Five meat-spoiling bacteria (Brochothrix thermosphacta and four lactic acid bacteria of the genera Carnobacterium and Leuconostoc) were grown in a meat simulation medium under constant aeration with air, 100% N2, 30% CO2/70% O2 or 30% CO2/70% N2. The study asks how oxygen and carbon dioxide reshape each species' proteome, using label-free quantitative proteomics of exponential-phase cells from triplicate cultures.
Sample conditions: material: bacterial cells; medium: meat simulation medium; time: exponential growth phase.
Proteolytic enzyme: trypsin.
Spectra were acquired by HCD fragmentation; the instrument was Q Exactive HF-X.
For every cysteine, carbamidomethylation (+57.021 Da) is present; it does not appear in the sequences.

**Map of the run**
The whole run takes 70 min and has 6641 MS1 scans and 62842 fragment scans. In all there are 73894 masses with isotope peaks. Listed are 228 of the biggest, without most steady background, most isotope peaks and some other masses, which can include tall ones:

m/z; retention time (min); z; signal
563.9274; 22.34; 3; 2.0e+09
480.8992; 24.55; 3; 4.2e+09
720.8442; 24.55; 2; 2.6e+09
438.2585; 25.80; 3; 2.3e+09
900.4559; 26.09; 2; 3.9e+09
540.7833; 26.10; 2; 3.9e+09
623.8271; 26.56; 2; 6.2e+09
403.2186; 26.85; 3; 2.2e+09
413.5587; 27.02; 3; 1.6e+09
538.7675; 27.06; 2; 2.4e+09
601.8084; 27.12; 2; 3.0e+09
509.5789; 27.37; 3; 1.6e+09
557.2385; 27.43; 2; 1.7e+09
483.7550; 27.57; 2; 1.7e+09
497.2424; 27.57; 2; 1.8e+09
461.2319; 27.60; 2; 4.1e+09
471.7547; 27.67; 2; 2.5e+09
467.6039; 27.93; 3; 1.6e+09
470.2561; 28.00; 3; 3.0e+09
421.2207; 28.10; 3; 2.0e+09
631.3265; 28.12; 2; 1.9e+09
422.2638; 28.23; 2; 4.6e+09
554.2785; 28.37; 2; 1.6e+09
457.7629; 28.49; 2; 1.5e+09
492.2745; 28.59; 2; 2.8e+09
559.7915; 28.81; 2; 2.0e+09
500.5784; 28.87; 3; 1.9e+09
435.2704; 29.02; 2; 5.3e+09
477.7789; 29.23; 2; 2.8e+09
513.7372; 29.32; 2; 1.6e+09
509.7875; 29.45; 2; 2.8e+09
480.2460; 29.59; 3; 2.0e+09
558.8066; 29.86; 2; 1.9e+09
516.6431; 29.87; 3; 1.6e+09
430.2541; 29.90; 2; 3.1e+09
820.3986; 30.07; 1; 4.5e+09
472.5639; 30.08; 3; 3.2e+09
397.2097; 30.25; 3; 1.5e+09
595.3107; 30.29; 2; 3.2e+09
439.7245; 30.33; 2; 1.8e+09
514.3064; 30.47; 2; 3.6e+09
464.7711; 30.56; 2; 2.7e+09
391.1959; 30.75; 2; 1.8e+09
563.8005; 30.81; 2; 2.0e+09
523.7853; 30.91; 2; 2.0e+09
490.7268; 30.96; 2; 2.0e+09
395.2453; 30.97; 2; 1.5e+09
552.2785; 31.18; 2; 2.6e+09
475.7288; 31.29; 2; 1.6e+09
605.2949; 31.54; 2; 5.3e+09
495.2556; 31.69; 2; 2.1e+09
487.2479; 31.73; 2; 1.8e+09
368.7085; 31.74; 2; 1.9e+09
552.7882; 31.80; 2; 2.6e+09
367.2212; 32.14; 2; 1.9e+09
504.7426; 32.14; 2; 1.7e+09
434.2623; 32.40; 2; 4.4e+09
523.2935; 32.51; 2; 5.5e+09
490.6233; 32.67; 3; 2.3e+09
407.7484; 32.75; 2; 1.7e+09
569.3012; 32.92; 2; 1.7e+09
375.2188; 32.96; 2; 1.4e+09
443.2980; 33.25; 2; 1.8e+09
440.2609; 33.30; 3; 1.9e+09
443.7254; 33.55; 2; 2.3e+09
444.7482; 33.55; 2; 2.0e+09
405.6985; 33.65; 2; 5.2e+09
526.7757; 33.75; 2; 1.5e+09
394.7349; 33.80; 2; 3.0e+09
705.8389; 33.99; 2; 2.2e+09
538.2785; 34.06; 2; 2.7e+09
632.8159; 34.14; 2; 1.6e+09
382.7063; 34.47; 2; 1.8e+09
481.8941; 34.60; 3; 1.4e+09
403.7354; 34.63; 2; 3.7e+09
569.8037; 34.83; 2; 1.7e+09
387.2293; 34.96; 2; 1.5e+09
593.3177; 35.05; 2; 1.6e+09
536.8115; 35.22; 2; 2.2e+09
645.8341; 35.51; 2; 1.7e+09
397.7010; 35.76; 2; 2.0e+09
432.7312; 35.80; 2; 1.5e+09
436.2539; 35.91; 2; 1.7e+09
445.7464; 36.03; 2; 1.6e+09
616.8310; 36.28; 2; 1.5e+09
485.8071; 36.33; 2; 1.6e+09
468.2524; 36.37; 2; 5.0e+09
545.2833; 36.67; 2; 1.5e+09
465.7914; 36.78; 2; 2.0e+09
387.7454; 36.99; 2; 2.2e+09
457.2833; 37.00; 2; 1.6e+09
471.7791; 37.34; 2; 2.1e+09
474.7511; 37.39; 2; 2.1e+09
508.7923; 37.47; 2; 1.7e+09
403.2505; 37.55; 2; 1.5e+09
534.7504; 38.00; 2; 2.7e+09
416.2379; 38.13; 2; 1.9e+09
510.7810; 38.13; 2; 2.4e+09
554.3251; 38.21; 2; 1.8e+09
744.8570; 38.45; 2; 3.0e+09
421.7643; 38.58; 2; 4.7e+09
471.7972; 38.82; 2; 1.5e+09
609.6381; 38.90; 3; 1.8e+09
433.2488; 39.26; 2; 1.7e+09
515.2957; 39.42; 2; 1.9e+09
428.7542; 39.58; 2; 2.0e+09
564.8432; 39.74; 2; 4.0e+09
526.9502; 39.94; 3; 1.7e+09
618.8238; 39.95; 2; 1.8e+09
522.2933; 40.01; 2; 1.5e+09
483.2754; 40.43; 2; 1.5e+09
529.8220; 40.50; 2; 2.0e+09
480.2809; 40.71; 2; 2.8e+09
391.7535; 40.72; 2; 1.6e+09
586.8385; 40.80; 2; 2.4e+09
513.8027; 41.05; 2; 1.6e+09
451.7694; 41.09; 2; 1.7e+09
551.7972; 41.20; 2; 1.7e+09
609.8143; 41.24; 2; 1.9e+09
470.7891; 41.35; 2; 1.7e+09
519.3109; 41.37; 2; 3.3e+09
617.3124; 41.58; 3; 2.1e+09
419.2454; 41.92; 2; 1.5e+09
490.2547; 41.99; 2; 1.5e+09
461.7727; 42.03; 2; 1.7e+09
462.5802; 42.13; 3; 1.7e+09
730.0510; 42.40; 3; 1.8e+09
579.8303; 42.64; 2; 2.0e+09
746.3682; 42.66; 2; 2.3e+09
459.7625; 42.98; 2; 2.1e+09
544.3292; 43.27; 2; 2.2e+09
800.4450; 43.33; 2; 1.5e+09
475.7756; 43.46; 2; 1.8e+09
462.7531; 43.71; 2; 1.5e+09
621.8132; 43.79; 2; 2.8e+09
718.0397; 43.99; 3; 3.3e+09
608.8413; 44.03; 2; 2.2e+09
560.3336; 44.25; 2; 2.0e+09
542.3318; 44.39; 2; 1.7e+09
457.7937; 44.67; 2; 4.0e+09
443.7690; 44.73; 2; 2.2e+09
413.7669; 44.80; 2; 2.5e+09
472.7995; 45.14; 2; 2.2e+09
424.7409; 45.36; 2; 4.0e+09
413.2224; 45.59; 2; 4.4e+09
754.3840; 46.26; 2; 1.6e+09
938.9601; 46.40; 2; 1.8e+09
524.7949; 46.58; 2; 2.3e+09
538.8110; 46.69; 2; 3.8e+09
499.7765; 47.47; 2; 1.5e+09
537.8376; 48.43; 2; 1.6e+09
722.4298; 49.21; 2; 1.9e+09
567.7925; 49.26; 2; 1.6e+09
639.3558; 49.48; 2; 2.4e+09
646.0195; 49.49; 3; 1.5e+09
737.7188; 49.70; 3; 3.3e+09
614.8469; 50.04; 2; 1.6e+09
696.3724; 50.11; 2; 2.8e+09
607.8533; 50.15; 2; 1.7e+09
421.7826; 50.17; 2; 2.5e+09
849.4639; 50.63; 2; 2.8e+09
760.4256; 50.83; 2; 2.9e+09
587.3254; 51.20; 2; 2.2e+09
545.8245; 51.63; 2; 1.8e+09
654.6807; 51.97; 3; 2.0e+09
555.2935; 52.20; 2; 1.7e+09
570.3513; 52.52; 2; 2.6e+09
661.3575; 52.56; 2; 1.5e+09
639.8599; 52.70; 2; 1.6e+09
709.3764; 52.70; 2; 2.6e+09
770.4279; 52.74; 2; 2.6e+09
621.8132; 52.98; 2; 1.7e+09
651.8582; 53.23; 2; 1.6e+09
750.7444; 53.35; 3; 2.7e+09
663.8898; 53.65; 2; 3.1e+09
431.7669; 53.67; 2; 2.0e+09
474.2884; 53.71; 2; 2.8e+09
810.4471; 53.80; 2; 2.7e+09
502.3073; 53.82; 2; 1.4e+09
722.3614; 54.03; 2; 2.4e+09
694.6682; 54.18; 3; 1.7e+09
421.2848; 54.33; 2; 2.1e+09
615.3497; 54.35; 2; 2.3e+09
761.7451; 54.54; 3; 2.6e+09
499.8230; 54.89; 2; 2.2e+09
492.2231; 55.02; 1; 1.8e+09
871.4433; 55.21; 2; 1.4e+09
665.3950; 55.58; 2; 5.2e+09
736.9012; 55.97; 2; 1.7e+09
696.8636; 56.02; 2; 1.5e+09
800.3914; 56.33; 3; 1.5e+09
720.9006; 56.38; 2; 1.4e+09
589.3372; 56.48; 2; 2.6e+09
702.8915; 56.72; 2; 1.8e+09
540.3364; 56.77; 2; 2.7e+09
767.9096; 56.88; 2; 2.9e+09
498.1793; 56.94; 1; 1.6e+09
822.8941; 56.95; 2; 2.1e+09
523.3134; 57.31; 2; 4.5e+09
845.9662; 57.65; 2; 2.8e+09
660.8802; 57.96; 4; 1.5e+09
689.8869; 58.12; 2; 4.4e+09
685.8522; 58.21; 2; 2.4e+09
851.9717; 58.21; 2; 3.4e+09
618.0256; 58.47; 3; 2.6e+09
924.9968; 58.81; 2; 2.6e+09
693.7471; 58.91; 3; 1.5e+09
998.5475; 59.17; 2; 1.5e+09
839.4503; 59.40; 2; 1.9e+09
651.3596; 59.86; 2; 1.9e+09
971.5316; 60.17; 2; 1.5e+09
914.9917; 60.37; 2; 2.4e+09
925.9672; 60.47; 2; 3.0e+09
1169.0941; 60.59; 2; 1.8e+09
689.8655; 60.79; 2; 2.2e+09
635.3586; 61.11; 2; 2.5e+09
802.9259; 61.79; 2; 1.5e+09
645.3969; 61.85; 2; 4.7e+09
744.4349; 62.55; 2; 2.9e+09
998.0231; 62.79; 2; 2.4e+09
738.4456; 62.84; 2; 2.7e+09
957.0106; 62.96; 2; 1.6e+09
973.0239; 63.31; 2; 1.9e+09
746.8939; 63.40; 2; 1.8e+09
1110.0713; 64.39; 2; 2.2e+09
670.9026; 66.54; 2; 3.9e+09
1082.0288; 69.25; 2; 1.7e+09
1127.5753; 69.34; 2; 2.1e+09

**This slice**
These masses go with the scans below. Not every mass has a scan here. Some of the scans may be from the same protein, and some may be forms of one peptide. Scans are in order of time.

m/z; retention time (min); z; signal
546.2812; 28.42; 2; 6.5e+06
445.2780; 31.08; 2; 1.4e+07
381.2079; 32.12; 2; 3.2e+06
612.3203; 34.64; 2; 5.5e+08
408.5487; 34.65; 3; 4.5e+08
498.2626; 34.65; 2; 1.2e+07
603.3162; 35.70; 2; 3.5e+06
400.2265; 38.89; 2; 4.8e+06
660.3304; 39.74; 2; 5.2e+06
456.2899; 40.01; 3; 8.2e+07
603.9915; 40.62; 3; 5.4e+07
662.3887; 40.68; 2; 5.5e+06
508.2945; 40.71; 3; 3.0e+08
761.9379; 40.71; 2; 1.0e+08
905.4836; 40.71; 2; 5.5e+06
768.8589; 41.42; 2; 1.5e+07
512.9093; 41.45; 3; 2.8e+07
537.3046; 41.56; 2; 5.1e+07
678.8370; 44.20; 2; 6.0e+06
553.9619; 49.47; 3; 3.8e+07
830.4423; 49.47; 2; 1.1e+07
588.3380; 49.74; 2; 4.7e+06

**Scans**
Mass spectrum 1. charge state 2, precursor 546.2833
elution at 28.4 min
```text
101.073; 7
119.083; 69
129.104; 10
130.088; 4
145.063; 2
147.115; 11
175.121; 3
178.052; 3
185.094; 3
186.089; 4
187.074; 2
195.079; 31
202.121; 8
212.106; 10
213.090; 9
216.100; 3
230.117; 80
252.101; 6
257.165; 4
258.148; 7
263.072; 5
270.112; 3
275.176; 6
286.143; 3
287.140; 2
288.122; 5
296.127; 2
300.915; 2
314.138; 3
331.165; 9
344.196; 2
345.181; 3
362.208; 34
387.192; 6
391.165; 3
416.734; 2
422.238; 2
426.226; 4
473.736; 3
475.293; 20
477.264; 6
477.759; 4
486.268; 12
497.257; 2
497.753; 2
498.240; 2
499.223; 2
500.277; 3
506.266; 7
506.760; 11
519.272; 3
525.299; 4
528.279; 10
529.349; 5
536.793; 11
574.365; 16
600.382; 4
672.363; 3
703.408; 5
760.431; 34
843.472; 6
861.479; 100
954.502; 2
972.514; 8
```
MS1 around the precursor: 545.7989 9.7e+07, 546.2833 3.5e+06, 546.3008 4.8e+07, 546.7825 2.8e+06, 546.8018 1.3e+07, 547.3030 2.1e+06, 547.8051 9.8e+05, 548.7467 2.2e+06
Fragment annotation:
y1 +K 147.12
y6 600.38
b2 +M[+15.9949]D 263.07
y1-NH3 130.09
Leading candidate: M[+15.9949]DTQAPLTAK - strong
From: Ribosomal RNA small subunit methyltransferase H (rsmH, A0AAW9KAJ0)

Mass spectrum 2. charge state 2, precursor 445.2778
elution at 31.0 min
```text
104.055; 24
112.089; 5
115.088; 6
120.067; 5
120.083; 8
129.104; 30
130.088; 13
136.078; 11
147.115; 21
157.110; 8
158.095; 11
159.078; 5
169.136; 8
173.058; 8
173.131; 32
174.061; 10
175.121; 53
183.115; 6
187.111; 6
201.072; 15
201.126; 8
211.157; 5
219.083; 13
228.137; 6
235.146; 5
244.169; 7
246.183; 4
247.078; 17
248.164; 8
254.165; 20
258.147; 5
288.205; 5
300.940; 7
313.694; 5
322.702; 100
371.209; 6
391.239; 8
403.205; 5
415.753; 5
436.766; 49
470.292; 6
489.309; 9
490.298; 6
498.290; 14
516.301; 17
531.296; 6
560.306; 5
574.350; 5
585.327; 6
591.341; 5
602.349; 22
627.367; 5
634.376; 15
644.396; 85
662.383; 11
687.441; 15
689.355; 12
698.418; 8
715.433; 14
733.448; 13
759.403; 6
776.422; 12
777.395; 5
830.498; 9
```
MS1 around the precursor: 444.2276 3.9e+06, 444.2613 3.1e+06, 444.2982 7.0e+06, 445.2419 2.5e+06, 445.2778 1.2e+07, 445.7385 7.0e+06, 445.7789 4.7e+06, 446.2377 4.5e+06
Fragment annotation:
y1 +R 175.12
y2 +I 288.21
y5 +FQA 634.38
y6 +V 733.45
b5 602.35
b6 +I 715.43
y1-H2O 157.11
y1-NH3 158.10
b5-NH3 585.33
a5 574.35
a6 687.44
prec-NH3++ 436.77
Imm-R-NH3 112.09
Imm-F 120.08
Leading candidate: RVFQAIR - very strong
From: Ribosomal RNA small subunit methyltransferase H (rsmH, A0AAW9KAJ0)

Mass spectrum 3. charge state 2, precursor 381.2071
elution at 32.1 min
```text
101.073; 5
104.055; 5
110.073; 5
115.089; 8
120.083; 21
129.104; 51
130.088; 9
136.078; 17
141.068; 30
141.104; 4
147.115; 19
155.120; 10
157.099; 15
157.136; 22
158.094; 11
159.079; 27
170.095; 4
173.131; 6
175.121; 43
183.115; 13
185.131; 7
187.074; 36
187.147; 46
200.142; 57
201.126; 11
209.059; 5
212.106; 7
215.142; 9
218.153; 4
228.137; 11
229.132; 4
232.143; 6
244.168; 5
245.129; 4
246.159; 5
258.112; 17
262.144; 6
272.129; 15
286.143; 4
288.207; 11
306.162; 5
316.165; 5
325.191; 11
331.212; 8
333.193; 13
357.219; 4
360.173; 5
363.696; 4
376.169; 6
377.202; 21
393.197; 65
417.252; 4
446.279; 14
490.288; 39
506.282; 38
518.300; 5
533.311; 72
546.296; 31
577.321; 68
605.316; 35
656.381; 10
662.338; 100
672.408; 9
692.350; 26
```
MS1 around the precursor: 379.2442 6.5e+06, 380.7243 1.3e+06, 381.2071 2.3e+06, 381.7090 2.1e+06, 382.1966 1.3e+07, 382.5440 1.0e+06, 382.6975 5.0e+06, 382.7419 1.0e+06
Fragment annotation:
y1 +R 175.12
y2 +A 246.16
y3 +M 377.20
y4 +I 490.29
y5 +D 605.32
y6 +G 662.34
b2 +VG 157.10
b3 +D 272.13
y1-NH3 158.09
y2-NH3 229.13
y3-NH3 360.17
a2 129.10
int. GDI 286.14
Imm-M 104.06
Leading candidate: VGDIMAR - very strong
From: ABC transporter ATP-binding protein (RAK27_02470, A0AAW9K5C0)
Likely also present: ADALSMR, 2+, precursor 382.20. Ions: b2 187.07, b3 258.11, y2 306.16, y3 393.20, y4 506.28, y5 577.32, y6 692.35

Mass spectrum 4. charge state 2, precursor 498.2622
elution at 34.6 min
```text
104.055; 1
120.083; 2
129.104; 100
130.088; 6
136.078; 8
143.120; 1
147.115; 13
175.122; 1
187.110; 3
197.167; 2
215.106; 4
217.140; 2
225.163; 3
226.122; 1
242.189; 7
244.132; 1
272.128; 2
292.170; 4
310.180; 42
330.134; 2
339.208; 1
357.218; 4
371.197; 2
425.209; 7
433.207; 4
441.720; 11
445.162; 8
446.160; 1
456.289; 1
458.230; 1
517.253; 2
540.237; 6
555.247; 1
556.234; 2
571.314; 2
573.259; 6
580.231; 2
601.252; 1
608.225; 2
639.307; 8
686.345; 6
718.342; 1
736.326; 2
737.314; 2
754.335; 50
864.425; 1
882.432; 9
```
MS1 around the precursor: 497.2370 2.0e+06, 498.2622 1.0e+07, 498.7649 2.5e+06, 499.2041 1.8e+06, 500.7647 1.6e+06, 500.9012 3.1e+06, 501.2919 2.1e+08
Fragment annotation:
y1 +K 147.12
y2 +Y 310.18
y3 +D 425.21
y4 +D 540.24
y5 +V 639.31
y6 +D 754.34
y7 +K 882.43
y7++ 441.72
b2 +LK 242.19
b3 +D 357.22
b4 +V 456.29
b5 +D 571.31
b6 +D 686.35
y1-H2O 129.10
y1-NH3 130.09
y2-H2O 292.17
y6-H2O 736.33
y6-NH3 737.31
y7-H2O 864.43
y7-NH3++ 433.21
b2-NH3 225.16
b3-H2O 339.21
int. DV-CO 187.11
int. DV 215.11
int. KD 244.13
int. DVD 330.13
int. DVDD 445.16
int. KDVD 458.23
Imm-Y 136.08
Leading candidate: LKDVDDYK - very strong
From: BMP family protein (RAK27_06530, A0AAW9JUP6)

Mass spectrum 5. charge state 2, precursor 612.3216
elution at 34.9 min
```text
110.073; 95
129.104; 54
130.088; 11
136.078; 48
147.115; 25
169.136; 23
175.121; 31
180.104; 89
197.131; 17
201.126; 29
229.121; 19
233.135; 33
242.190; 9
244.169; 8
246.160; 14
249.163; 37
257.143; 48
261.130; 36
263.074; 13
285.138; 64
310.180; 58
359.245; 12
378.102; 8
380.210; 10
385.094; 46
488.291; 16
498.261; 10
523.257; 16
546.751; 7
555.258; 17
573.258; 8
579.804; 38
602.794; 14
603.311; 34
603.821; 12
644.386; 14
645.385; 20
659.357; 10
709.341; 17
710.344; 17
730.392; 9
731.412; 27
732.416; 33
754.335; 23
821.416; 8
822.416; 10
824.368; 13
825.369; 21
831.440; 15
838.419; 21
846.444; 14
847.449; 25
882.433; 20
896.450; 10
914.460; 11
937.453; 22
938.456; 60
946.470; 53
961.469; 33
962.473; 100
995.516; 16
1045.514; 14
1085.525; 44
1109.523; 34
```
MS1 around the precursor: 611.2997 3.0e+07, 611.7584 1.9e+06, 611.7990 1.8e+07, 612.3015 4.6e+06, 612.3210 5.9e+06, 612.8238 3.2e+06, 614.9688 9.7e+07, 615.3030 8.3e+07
Relative to scan 4, this peptide measures about 228.12 Da heavier. The two peak together, so the shorter may have broken off the longer in the ion source. Recurring here: scan 4's y1, y2, y6 and y7. Shifted by that mass: scan 4's b6 to 914.46 (b8 here).
Fragment annotation:
y1 +K 147.12
y2 +Y 310.18
y6 754.34
y7 +K 882.43
y8 +L 995.52
y8++ 498.26
b2 +EV 229.12
b8 914.46
y1-H2O 129.10
y1-NH3 130.09
b8-H2O 896.45
a2 201.13
prec-H2O++ 603.31
Imm-Y 136.08
Leading candidate: EVLKDVDDYK - very strong
From: BMP family protein (RAK27_06530, A0AAW9JUP6)
Likely also present: IM[+15.9949]DDSGVEIAR, 2+, precursor 611.30. Ions: y1 175.12, y2 246.16, b2 261.13, y3 359.25, y4 488.29, y7 731.41, y8 846.44, y9 961.47

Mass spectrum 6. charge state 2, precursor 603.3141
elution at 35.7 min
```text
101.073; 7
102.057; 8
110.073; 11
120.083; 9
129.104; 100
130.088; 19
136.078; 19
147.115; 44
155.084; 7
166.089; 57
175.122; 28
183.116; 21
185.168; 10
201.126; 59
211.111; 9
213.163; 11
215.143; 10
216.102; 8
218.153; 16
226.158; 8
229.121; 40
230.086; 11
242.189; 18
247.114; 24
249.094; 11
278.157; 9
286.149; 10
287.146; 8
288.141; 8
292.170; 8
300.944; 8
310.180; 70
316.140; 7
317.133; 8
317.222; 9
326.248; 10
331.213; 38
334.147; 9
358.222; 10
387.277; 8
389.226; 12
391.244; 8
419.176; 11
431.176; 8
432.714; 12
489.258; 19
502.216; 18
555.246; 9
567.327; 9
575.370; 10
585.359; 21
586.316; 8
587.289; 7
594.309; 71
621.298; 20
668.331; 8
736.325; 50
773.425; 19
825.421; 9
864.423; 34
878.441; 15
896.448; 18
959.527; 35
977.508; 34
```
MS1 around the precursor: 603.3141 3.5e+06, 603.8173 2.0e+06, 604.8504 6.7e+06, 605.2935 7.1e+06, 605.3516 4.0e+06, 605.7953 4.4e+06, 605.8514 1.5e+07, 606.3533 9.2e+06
Fragment annotation:
y1 +K 147.12
y2 +Y 310.18
y5 +VD[-18.0106]D 621.30
y6 +D 736.33
y7 +K 864.42
y7++ 432.71
y8 +L 977.51
y8++ 489.26
b2 +EV 229.12
b8 896.45
y1-H2O 129.10
y1-NH3 130.09
y2-H2O 292.17
b2-H2O 211.11
b5-H2O 567.33
b8-H2O 878.44
a1 102.06
a2 201.13
prec-H2O++ 594.31
int. VL-CO 185.17
int. VL 213.16
int. LK 242.19
Imm-Y 136.08
Leading candidate: EVLKDVD[-18.0106]DYK - weak; or EVLKDVDD[-18.0106]YK - weak
The doubt is over which residue is modified.
From: BMP family protein (RAK27_06530, A0AAW9JUP6)

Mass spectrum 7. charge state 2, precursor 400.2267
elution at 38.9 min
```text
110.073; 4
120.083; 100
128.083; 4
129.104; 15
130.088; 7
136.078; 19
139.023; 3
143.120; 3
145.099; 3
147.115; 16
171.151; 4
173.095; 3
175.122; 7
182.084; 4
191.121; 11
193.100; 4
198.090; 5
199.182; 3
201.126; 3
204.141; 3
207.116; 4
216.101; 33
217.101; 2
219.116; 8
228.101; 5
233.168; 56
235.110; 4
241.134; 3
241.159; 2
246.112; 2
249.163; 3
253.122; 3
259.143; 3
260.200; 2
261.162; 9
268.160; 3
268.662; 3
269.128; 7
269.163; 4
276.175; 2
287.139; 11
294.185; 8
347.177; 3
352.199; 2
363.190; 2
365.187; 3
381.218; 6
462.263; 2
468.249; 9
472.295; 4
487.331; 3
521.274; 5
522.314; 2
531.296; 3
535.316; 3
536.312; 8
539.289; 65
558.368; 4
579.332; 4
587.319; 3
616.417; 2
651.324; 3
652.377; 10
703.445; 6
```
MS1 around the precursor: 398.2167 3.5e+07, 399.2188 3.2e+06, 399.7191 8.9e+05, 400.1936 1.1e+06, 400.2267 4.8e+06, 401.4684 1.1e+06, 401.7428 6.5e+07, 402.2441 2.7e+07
Fragment annotation:
y1 +K 147.12
y2 +F 294.19
y3 +S 381.22
y4 +S 468.25
y5 +A 539.29
y6 +I 652.38
b2 +FI 261.16
y1-H2O 129.10
y1-NH3 130.09
y2-H2O 276.18
y5-H2O 521.27
a2 233.17
int. SF-CO 207.12
int. SF-H2O 217.10
int. ASS-H2O 228.10
int. SF 235.11
int. ASS 246.11
Imm-F 120.08
Leading candidate: FIASSFK - very strong
From: ABC transporter ATP-binding protein (RAK27_02470, A0AAW9K5C0)

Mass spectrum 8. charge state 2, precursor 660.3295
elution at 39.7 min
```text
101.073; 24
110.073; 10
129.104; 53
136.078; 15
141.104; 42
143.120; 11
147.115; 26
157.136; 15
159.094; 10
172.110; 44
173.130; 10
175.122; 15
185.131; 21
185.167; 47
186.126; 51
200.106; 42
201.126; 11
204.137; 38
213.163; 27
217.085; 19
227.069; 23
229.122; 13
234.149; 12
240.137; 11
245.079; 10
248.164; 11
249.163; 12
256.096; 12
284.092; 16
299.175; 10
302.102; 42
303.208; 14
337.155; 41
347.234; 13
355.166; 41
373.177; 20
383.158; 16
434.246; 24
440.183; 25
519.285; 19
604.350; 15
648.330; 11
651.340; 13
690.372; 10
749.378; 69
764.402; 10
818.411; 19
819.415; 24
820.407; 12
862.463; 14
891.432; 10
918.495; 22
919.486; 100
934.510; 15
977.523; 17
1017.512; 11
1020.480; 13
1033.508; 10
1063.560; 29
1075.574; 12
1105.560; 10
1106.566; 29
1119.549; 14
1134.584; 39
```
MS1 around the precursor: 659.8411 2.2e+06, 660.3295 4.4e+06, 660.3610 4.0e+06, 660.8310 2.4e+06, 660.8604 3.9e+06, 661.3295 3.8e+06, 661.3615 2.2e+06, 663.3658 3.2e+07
Fragment annotation:
y1 +K 147.12
y2 +S 234.15
y3 +L 347.23
y5 +GN[+0.9840] 519.29
y6 +E 648.33
y7 +T 749.38
y8 +I 862.46
y9 +G 919.49
y11 +GV 1075.57
b2 +ED 245.08
b3 +G 302.10
y1-H2O 129.10
b2-H2O 227.07
b3-H2O 284.09
b4-H2O 383.16
b5-H2O 440.18
a2 217.09
int. GN[+0.9840]LS 373.18
Leading candidate: EDGVGITEGN[+0.9840]LSK - very strong
From: BMP family protein (RAK27_06530, A0AAW9JUP6)

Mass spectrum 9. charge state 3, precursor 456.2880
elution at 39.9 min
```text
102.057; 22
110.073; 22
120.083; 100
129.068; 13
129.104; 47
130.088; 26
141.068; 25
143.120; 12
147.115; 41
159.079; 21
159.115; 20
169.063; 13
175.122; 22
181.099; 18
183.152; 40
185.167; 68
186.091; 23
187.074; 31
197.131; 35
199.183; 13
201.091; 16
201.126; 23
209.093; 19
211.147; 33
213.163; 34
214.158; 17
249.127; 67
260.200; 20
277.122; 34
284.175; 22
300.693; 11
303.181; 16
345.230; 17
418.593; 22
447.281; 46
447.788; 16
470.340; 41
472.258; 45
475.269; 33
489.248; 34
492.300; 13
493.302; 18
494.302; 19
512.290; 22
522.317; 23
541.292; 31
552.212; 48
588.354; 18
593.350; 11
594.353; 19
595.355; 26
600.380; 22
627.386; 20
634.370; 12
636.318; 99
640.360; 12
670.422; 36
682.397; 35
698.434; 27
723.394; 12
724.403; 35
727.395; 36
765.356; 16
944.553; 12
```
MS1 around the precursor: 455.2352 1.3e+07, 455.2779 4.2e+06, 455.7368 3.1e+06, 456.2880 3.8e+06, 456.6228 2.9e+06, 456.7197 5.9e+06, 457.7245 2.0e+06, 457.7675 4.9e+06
Fragment annotation:
y1 +K 147.12
y2 +L 260.20
y6 600.38
y6++ 300.69
y9 +SEK 944.55
y10++ +V 522.32
y12++ +PI 627.39
y12+++ 418.59
b2 +IP 211.15
y1-H2O 129.10
y1-NH3 130.09
a2 183.15
Imm-E 102.06
Leading candidate: IPIVSEKPATALK - strong
From: ABC transporter ATP-binding protein (RAK27_02470, A0AAW9K5C0)

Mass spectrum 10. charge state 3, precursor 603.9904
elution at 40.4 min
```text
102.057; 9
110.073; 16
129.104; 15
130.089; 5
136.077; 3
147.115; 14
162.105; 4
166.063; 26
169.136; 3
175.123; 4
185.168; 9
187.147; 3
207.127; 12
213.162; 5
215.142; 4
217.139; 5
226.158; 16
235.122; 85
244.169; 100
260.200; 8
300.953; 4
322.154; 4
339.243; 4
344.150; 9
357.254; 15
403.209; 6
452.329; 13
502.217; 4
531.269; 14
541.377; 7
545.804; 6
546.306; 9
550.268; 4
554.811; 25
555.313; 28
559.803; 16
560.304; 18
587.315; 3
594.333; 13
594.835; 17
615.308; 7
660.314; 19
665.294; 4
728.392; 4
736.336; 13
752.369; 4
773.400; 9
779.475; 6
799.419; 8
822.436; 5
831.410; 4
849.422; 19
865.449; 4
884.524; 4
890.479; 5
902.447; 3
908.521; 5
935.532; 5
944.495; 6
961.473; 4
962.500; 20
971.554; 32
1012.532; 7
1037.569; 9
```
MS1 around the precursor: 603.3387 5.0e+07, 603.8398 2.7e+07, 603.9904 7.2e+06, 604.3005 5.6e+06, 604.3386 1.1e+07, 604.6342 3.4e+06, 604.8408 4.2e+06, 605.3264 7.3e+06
Fragment annotation:
y1 +R 175.12
y3 +NN 403.21
y4 +Q 531.27
y5 +E 660.31
y6 +L 773.40
y7 +E 902.45
b2 +KP 226.16
b3 +I 339.24
b4 +I 452.33
b7 +PTE 779.48
b8 +E 908.52
b9 +E 1037.57
Imm-E 102.06
Leading candidate: KPIIPTEEELEQNNR - strong
From: Ribosomal RNA small subunit methyltransferase H (rsmH, A0AAW9KAJ0)

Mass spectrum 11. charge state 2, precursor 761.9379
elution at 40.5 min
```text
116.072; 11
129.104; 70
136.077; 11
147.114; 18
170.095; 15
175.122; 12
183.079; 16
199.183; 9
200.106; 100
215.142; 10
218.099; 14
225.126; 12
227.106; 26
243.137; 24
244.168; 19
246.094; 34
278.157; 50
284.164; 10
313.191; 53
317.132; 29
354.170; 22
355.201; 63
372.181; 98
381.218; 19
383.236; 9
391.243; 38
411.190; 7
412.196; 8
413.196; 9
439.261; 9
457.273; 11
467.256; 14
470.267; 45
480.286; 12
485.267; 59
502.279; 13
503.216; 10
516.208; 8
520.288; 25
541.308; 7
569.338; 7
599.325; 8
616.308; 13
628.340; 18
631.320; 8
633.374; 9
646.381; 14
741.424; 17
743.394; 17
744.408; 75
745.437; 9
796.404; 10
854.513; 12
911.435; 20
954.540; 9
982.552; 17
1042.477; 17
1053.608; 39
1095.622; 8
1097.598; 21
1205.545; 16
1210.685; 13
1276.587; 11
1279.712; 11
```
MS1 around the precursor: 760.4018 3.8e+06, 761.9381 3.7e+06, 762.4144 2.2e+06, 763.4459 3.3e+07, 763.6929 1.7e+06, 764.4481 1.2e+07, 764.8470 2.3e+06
Fragment annotation:
y1 +P 116.07
y2 +K 244.17
y4 +PE 470.27
y5 +V 569.34
y10 1097.60
y11 +I 1210.69
b2 +AQ 200.11
b3 +I 313.19
b5 +ID 541.31
b9 954.54
b10 +V 1053.61
b12 +PE 1279.71
y3-H2O 355.20
b2-NH3 183.08
Leading candidate: AQIIDGKVEVPEKP - very strong
From: BMP family protein (RAK27_06530, A0AAW9JUP6)

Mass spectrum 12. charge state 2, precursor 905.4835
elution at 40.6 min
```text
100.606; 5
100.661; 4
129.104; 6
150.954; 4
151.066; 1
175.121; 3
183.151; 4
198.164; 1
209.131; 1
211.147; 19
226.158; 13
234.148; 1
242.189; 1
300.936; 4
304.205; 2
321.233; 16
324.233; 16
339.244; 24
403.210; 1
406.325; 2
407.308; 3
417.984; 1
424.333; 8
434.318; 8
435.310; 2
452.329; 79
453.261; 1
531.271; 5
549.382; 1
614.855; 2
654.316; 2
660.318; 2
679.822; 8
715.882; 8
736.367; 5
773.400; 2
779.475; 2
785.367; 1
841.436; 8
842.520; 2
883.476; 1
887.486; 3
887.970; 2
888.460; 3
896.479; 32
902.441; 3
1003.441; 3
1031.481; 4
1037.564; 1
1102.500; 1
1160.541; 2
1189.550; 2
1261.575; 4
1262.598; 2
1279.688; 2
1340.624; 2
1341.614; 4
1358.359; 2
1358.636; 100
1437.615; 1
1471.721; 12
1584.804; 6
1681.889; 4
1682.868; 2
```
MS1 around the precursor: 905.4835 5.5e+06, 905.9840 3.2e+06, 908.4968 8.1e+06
The same neutral mass as scan 10, at another charge and at about the same time. Shared peaks include that scan's b7, b9, y1, y3, y4, y5, y6 and y7.
Fragment annotation:
y1 +R 175.12
y3 +NN 403.21
y4 +Q 531.27
y5 +E 660.32
y6 +L 773.40
y7 +E 902.44
y8 +E 1031.48
y9 +E 1160.54
y10 +T 1261.58
y11 +P 1358.64
y11++ 679.82
y12 +I 1471.72
y12++ 736.37
y13 +I 1584.80
y14++ +P 841.44
b2 +KP 226.16
b3 +I 339.24
b4 +I 452.33
b5 +P 549.38
b7 +TE 779.48
b9 +EE 1037.56
b11 +LE 1279.69
y11-H2O 1340.62
y11-NH3 1341.61
b2-NH3 209.13
b3-H2O 321.23
b4-H2O 434.32
a2 198.16
a4 424.33
prec-H2O++ 896.48
int. PI-CO 183.15
int. PI 211.15
int. PII 324.23
Leading candidate: KPIIPTEEELEQNNR - very strong
From: Ribosomal RNA small subunit methyltransferase H (rsmH, A0AAW9KAJ0)

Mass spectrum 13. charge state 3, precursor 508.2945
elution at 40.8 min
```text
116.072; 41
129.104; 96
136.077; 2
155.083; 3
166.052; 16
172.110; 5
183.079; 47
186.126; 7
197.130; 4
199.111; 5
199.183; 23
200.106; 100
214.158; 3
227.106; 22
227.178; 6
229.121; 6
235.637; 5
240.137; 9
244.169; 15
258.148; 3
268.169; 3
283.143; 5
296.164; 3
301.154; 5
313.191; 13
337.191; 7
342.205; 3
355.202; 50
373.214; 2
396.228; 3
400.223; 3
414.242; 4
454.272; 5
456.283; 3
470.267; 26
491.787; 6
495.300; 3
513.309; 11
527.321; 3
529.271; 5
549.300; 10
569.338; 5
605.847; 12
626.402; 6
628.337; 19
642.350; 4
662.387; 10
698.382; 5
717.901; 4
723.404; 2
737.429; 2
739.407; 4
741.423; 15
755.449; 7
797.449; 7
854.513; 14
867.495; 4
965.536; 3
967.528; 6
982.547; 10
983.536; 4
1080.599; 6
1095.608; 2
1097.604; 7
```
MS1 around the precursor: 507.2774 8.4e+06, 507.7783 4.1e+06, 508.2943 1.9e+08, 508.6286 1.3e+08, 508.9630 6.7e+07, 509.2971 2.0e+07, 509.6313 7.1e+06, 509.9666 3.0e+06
Same neutral mass as scan 11, at another charge and at about the same time. Recurring here: scan 11's b2, b3, y1, y2, y4, y5 and y10.
Fragment annotation:
y1 +P 116.07
y2 +K 244.17
y3 +E 373.21
y4 +P 470.27
y4++ 235.64
y5 +V 569.34
y6 +E 698.38
y7 +V 797.45
y9++ +GK 491.79
y10 +D 1097.60
y10++ 549.30
y11++ +I 605.85
y12++ +I 662.39
b2 +AQ 200.11
b3 +I 313.19
y3-H2O 355.20
y8-H2O++ 454.27
y9-NH3 965.54
y13-NH3++ 717.90
b2-NH3 183.08
b3-NH3 296.16
a2 172.11
int. GK 186.13
int. VP 197.13
int. PE-CO 199.11
int. II-CO 199.18
int. PE 227.11
int. II 227.18
int. ID 229.12
int. EK-H2O 240.14
int. EK 258.15
int. DGK 301.15
int. IID 342.21
int. DGKV 400.22
int. IDGK 414.24
Leading candidate: AQIIDGKVEVPEKP - very strong
From: BMP family protein (RAK27_06530, A0AAW9JUP6)

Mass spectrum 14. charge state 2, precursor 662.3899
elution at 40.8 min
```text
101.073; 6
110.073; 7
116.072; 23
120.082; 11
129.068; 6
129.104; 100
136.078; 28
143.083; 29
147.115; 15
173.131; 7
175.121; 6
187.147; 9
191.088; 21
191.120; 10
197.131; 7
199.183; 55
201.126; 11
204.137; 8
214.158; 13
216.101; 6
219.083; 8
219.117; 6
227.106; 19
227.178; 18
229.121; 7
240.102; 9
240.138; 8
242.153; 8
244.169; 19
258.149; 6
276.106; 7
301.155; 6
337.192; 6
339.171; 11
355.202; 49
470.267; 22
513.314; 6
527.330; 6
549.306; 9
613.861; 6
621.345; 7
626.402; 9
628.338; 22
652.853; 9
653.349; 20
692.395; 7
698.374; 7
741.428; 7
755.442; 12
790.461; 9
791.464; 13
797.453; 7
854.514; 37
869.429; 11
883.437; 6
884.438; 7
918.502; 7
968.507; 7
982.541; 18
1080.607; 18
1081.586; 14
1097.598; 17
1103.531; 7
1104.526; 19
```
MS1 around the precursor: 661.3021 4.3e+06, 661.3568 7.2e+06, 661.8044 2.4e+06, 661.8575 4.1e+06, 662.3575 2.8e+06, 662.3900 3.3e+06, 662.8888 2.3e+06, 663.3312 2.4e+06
Compared with scan 11, this peptide measures about 199.10 Da lighter. The two peak together, so the shorter may have broken off the longer in the ion source. The peaks in common include that scan's y1, y2, y4 and y10. Shifted by that mass: scan 11's b9 to 755.44 (b7 here), b10 to 854.51 (b8 here), b12 to 1080.61 (b10 here).
Fragment annotation:
y1 +P 116.07
y2 +K 244.17
y4 +PE 470.27
y6 +EV 698.37
y7 +V 797.45
y10 +DGK 1097.60
y10++ 549.31
b2 +II 227.18
b5 +DGK 527.33
b6 +V 626.40
b7 +E 755.44
b8 +V 854.51
b10 +PE 1080.61
y3-H2O 355.20
a2 199.18
int. DGK 301.16
Leading candidate: IIDGKVEVPEKP - very strong
From: BMP family protein (RAK27_06530, A0AAW9JUP6)

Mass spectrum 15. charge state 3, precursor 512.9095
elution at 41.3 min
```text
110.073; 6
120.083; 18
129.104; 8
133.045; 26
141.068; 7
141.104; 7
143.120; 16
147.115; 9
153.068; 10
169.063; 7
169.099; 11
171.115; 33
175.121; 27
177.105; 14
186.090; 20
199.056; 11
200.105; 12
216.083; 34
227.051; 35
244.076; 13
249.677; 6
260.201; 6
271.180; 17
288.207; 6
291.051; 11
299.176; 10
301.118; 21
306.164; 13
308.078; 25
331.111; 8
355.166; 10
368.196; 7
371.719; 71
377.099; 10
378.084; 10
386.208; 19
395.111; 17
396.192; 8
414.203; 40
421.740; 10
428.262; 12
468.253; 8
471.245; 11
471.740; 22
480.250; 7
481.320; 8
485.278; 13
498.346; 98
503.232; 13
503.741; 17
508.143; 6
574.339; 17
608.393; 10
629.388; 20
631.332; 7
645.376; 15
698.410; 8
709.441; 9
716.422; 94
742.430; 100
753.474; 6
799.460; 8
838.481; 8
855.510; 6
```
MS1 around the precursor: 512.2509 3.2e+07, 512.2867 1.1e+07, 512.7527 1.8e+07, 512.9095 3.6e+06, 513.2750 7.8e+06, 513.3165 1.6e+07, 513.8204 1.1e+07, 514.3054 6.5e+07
Fragment annotation:
y1 +R 175.12
y2 +M 306.16
y5 +PLD 631.33
a2 177.11
Imm-H 110.07
Imm-F 120.08
Leading candidate: GFSYHQDAPLDMR - strong
From: Ribosomal RNA small subunit methyltransferase H (rsmH, A0AAW9KAJ0)

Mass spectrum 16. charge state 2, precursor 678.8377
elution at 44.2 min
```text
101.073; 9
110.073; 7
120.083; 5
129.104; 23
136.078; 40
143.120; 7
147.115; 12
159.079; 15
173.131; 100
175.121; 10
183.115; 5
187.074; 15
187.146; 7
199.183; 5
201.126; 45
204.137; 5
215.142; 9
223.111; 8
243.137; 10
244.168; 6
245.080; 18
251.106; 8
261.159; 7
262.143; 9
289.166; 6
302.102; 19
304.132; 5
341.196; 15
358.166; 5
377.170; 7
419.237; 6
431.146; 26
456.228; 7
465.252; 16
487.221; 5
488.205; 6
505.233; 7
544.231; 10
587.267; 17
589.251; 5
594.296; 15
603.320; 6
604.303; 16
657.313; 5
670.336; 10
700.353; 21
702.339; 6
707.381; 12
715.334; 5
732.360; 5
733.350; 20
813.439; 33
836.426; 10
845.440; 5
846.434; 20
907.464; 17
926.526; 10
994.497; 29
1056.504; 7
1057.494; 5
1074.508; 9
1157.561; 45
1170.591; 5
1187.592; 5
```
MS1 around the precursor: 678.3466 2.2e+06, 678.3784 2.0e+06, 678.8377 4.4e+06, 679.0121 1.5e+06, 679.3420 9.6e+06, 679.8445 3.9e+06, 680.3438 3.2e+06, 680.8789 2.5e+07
Fragment annotation:
y1 +K 147.12
y2 +G 204.14
y3 +H 341.20
y4 +D 456.23
y5 +M 587.27
y6 +I 700.35
y7 +L 813.44
y8 +I 926.53
y10 +DE 1170.59
b2 +DA 187.07
b3 +D 302.10
b4 +E 431.15
b5 +I 544.23
b6 +L 657.31
y1-H2O 129.10
a2 159.08
int. DEI 358.17
Imm-H 110.07
Leading candidate: DADEILIMDHGK - very strong
From: ABC transporter ATP-binding protein (RAK27_02470, A0AAW9K5C0)
Likely also present: TVYSAEIEGFNK, 2+, precursor 679.34. Ions: b2 201.13, y2 261.16, y4 465.25, y5 594.30, y6 707.38, y7 836.43, y8 907.46, y9 994.50, y10 1157.56

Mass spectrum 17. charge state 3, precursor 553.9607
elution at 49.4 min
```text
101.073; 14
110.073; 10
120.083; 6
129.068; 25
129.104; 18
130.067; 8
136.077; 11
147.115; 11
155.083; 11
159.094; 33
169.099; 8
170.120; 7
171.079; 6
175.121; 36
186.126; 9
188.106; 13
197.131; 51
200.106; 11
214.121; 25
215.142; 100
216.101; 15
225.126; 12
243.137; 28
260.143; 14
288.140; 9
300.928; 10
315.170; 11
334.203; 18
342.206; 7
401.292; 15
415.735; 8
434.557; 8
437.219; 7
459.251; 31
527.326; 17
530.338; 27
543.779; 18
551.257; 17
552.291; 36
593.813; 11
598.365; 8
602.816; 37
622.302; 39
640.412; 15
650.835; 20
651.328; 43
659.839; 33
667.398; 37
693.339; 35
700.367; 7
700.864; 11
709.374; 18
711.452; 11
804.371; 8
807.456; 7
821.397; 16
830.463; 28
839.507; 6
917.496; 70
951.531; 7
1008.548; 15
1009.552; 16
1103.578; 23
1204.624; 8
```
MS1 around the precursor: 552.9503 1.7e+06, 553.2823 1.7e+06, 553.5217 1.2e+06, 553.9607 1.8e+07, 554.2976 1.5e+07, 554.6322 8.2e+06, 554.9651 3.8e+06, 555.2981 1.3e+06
Fragment annotation:
y1 +R 175.12
y3 +LI 401.29
y4 +E 530.34
y5 +H 667.40
y5++ 334.20
y6 +Y 830.46
y6++ 415.74
y7 +S 917.50
y7++ 459.25
y8 +W 1103.58
y8++ 552.29
y9 +T 1204.62
y9++ 602.82
y10++ +N 659.84
y11++ +V 709.37
b2 +EI 243.14
b3 +V 342.21
y8-NH3++ 543.78
y9-H2O++ 593.81
y10-H2O++ 650.84
y10-NH3++ 651.33
y11-H2O++ 700.37
y11-NH3++ 700.86
b2-H2O 225.13
a2 215.14
int. NT-CO 188.11
int. VN 214.12
int. NT 216.10
int. TW-CO 260.14
int. TW 288.14
int. VNT 315.17
Imm-H 110.07
Imm-Y 136.08
Imm-W 159.09
Leading candidate: EIVNTWSYHELIR - very strong
From: Ribosomal RNA small subunit methyltransferase H (rsmH, A0AAW9KAJ0)
Likely also present: GKLDIIAQQAANFDR, 3+, precursor 553.97. Ions: b2 186.13, y3 437.22, b5 527.33, y5 622.30, b6 640.41, y6 693.34, b7 711.45, y7 821.40, b8 839.51

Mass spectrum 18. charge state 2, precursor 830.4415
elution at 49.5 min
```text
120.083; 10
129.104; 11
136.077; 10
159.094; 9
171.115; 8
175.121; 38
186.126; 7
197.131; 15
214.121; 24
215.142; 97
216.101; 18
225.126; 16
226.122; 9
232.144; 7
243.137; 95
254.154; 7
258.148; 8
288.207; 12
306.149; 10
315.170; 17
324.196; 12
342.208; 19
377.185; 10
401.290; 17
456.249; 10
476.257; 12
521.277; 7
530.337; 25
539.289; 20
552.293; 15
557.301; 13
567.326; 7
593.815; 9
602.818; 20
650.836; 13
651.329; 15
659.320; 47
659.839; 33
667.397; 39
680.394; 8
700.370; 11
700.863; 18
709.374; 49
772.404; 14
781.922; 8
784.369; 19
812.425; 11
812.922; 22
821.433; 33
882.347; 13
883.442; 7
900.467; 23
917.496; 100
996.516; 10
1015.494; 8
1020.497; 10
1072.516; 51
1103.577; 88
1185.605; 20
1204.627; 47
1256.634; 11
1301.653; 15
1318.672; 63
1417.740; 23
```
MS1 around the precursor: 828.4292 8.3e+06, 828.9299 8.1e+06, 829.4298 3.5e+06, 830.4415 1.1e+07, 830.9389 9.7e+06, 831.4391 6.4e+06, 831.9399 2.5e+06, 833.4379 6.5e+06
The same neutral mass as scan 17, at another charge and at about the same time. Shared peaks include scan 17's y5, y7, y8, y8++, y9, y9++, y10++ and y11++.
Fragment annotation:
y1 +R 175.12
y2 +I 288.21
y3 +L 401.29
y4 +E 530.34
y5 +H 667.40
y7 +SY 917.50
y8 +W 1103.58
y8++ 552.29
y9 +T 1204.63
y9++ 602.82
y10 +N 1318.67
y10++ 659.84
y11 +V 1417.74
y11++ 709.37
b2 +EI 243.14
b3 +V 342.21
b4 +N 456.25
b5 +T 557.30
y7-NH3 900.47
y9-H2O++ 593.82
y10-NH3 1301.65
y10-H2O++ 650.84
y10-NH3++ 651.33
y11-H2O++ 700.37
y11-NH3++ 700.86
b2-H2O 225.13
b3-H2O 324.20
b5-H2O 539.29
a2 215.14
prec-H2O++ 821.43
int. VN-CO 186.13
int. VN 214.12
int. NT 216.10
int. VNT 315.17
Imm-Y 136.08
Imm-W 159.09
Leading candidate: EIVNTWSYHELIR - very strong
From: Ribosomal RNA small subunit methyltransferase H (rsmH, A0AAW9KAJ0)
Likely also present: AVSFAIGDGALPSNEGR, 2+, precursor 830.93. Ions: b2 171.12, y2 232.14, b3 258.15, b5 476.26, y6 659.32, y7 772.40, y10 1015.49, y11 1072.52, y12 1185.61, y13 1256.63

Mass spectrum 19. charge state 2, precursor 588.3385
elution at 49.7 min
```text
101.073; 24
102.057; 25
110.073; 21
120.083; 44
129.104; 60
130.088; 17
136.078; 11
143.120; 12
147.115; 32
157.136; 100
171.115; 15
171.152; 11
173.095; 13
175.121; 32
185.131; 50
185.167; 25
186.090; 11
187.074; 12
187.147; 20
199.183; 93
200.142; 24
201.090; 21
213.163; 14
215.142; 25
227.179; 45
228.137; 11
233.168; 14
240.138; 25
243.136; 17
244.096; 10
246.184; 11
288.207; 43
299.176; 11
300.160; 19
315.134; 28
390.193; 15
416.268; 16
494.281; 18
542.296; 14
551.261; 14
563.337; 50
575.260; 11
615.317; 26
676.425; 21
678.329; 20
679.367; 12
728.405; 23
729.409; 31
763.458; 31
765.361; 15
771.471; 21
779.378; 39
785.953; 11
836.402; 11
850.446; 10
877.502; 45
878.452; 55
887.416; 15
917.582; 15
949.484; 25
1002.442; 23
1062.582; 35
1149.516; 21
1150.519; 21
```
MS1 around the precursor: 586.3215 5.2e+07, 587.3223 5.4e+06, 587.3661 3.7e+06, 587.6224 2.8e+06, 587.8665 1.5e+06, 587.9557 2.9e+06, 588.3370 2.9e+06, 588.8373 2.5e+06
Fragment annotation:
y1 +R 175.12
y2 +I 288.21
y3 +Q 416.27
y4 +F 563.34
y5 +L 676.43
y6 +S 763.46
y7 +N 877.50
y9 +GQ 1062.58
b2 +IG 171.12
b3 +Q 299.18
y8-H2O++ 494.28
a2 143.12
Imm-Q 101.07
Imm-F 120.08
Leading candidate: IGQNSLFQIR - very strong
From: ABC transporter ATP-binding protein (RAK27_02470, A0AAW9K5C0)
Likely also present: ALAENLFDSEEHMVR, 3+, precursor 587.62. Ions: b2 185.13, y4 542.30, y7 887.42, y8 1002.44, y9 1149.52

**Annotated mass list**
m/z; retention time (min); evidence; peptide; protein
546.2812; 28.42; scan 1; M[+15.9949]DTQAPLTAK; rsmH
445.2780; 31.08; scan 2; RVFQAIR; rsmH
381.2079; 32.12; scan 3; VGDIMAR; ABC transporter ATP-binding protein (A0AAW9K5C0)
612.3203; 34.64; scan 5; EVLKDVDDYK; BMP family protein (A0AAW9JUP6)
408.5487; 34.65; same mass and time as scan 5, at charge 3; EVLKDVDDYK; BMP family protein (A0AAW9JUP6)
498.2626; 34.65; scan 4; LKDVDDYK; BMP family protein (A0AAW9JUP6)
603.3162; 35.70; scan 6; EVLKDVD[-18.0106]DYK (site uncertain); BMP family protein (A0AAW9JUP6)
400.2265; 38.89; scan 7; FIASSFK; ABC transporter ATP-binding protein (A0AAW9K5C0)
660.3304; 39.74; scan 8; EDGVGITEGN[+0.9840]LSK; BMP family protein (A0AAW9JUP6)
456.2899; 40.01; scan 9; IPIVSEKPATALK; ABC transporter ATP-binding protein (A0AAW9K5C0)
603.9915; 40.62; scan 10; KPIIPTEEELEQNNR; rsmH
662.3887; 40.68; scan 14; IIDGKVEVPEKP; BMP family protein (A0AAW9JUP6)
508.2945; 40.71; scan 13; AQIIDGKVEVPEKP; BMP family protein (A0AAW9JUP6)
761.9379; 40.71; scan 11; AQIIDGKVEVPEKP; BMP family protein (A0AAW9JUP6)
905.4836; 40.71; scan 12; KPIIPTEEELEQNNR; rsmH
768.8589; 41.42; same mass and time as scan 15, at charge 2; GFSYHQDAPLDMR; rsmH
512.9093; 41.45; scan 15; GFSYHQDAPLDMR; rsmH
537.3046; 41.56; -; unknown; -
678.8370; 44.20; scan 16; DADEILIMDHGK; ABC transporter ATP-binding protein (A0AAW9K5C0)
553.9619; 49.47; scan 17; EIVNTWSYHELIR; rsmH
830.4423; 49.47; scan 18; EIVNTWSYHELIR; rsmH
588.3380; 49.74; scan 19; IGQNSLFQIR; ABC transporter ATP-binding protein (A0AAW9K5C0)

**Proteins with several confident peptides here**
- Scans 1, 2, 10, 12, 15, 17 and 18: 5 peptides of Ribosomal RNA small subunit methyltransferase H (rsmH, A0AAW9KAJ0). These scans cover residues 118-153, 208-214 and 288-302 of its 317 residues.
- Scans 3, 7, 9, 16 and 19: 5 peptides of ABC transporter ATP-binding protein (RAK27_02470, A0AAW9K5C0). These scans cover residues 83-92, 112-118, 302-308, 319-331 and 536-547 of its 584 residues.
- Scans 4, 5, 6, 8, 11, 13 and 14: 5 peptides of BMP family protein (RAK27_06530, A0AAW9JUP6). These scans cover residues 314-350 of its 350 residues.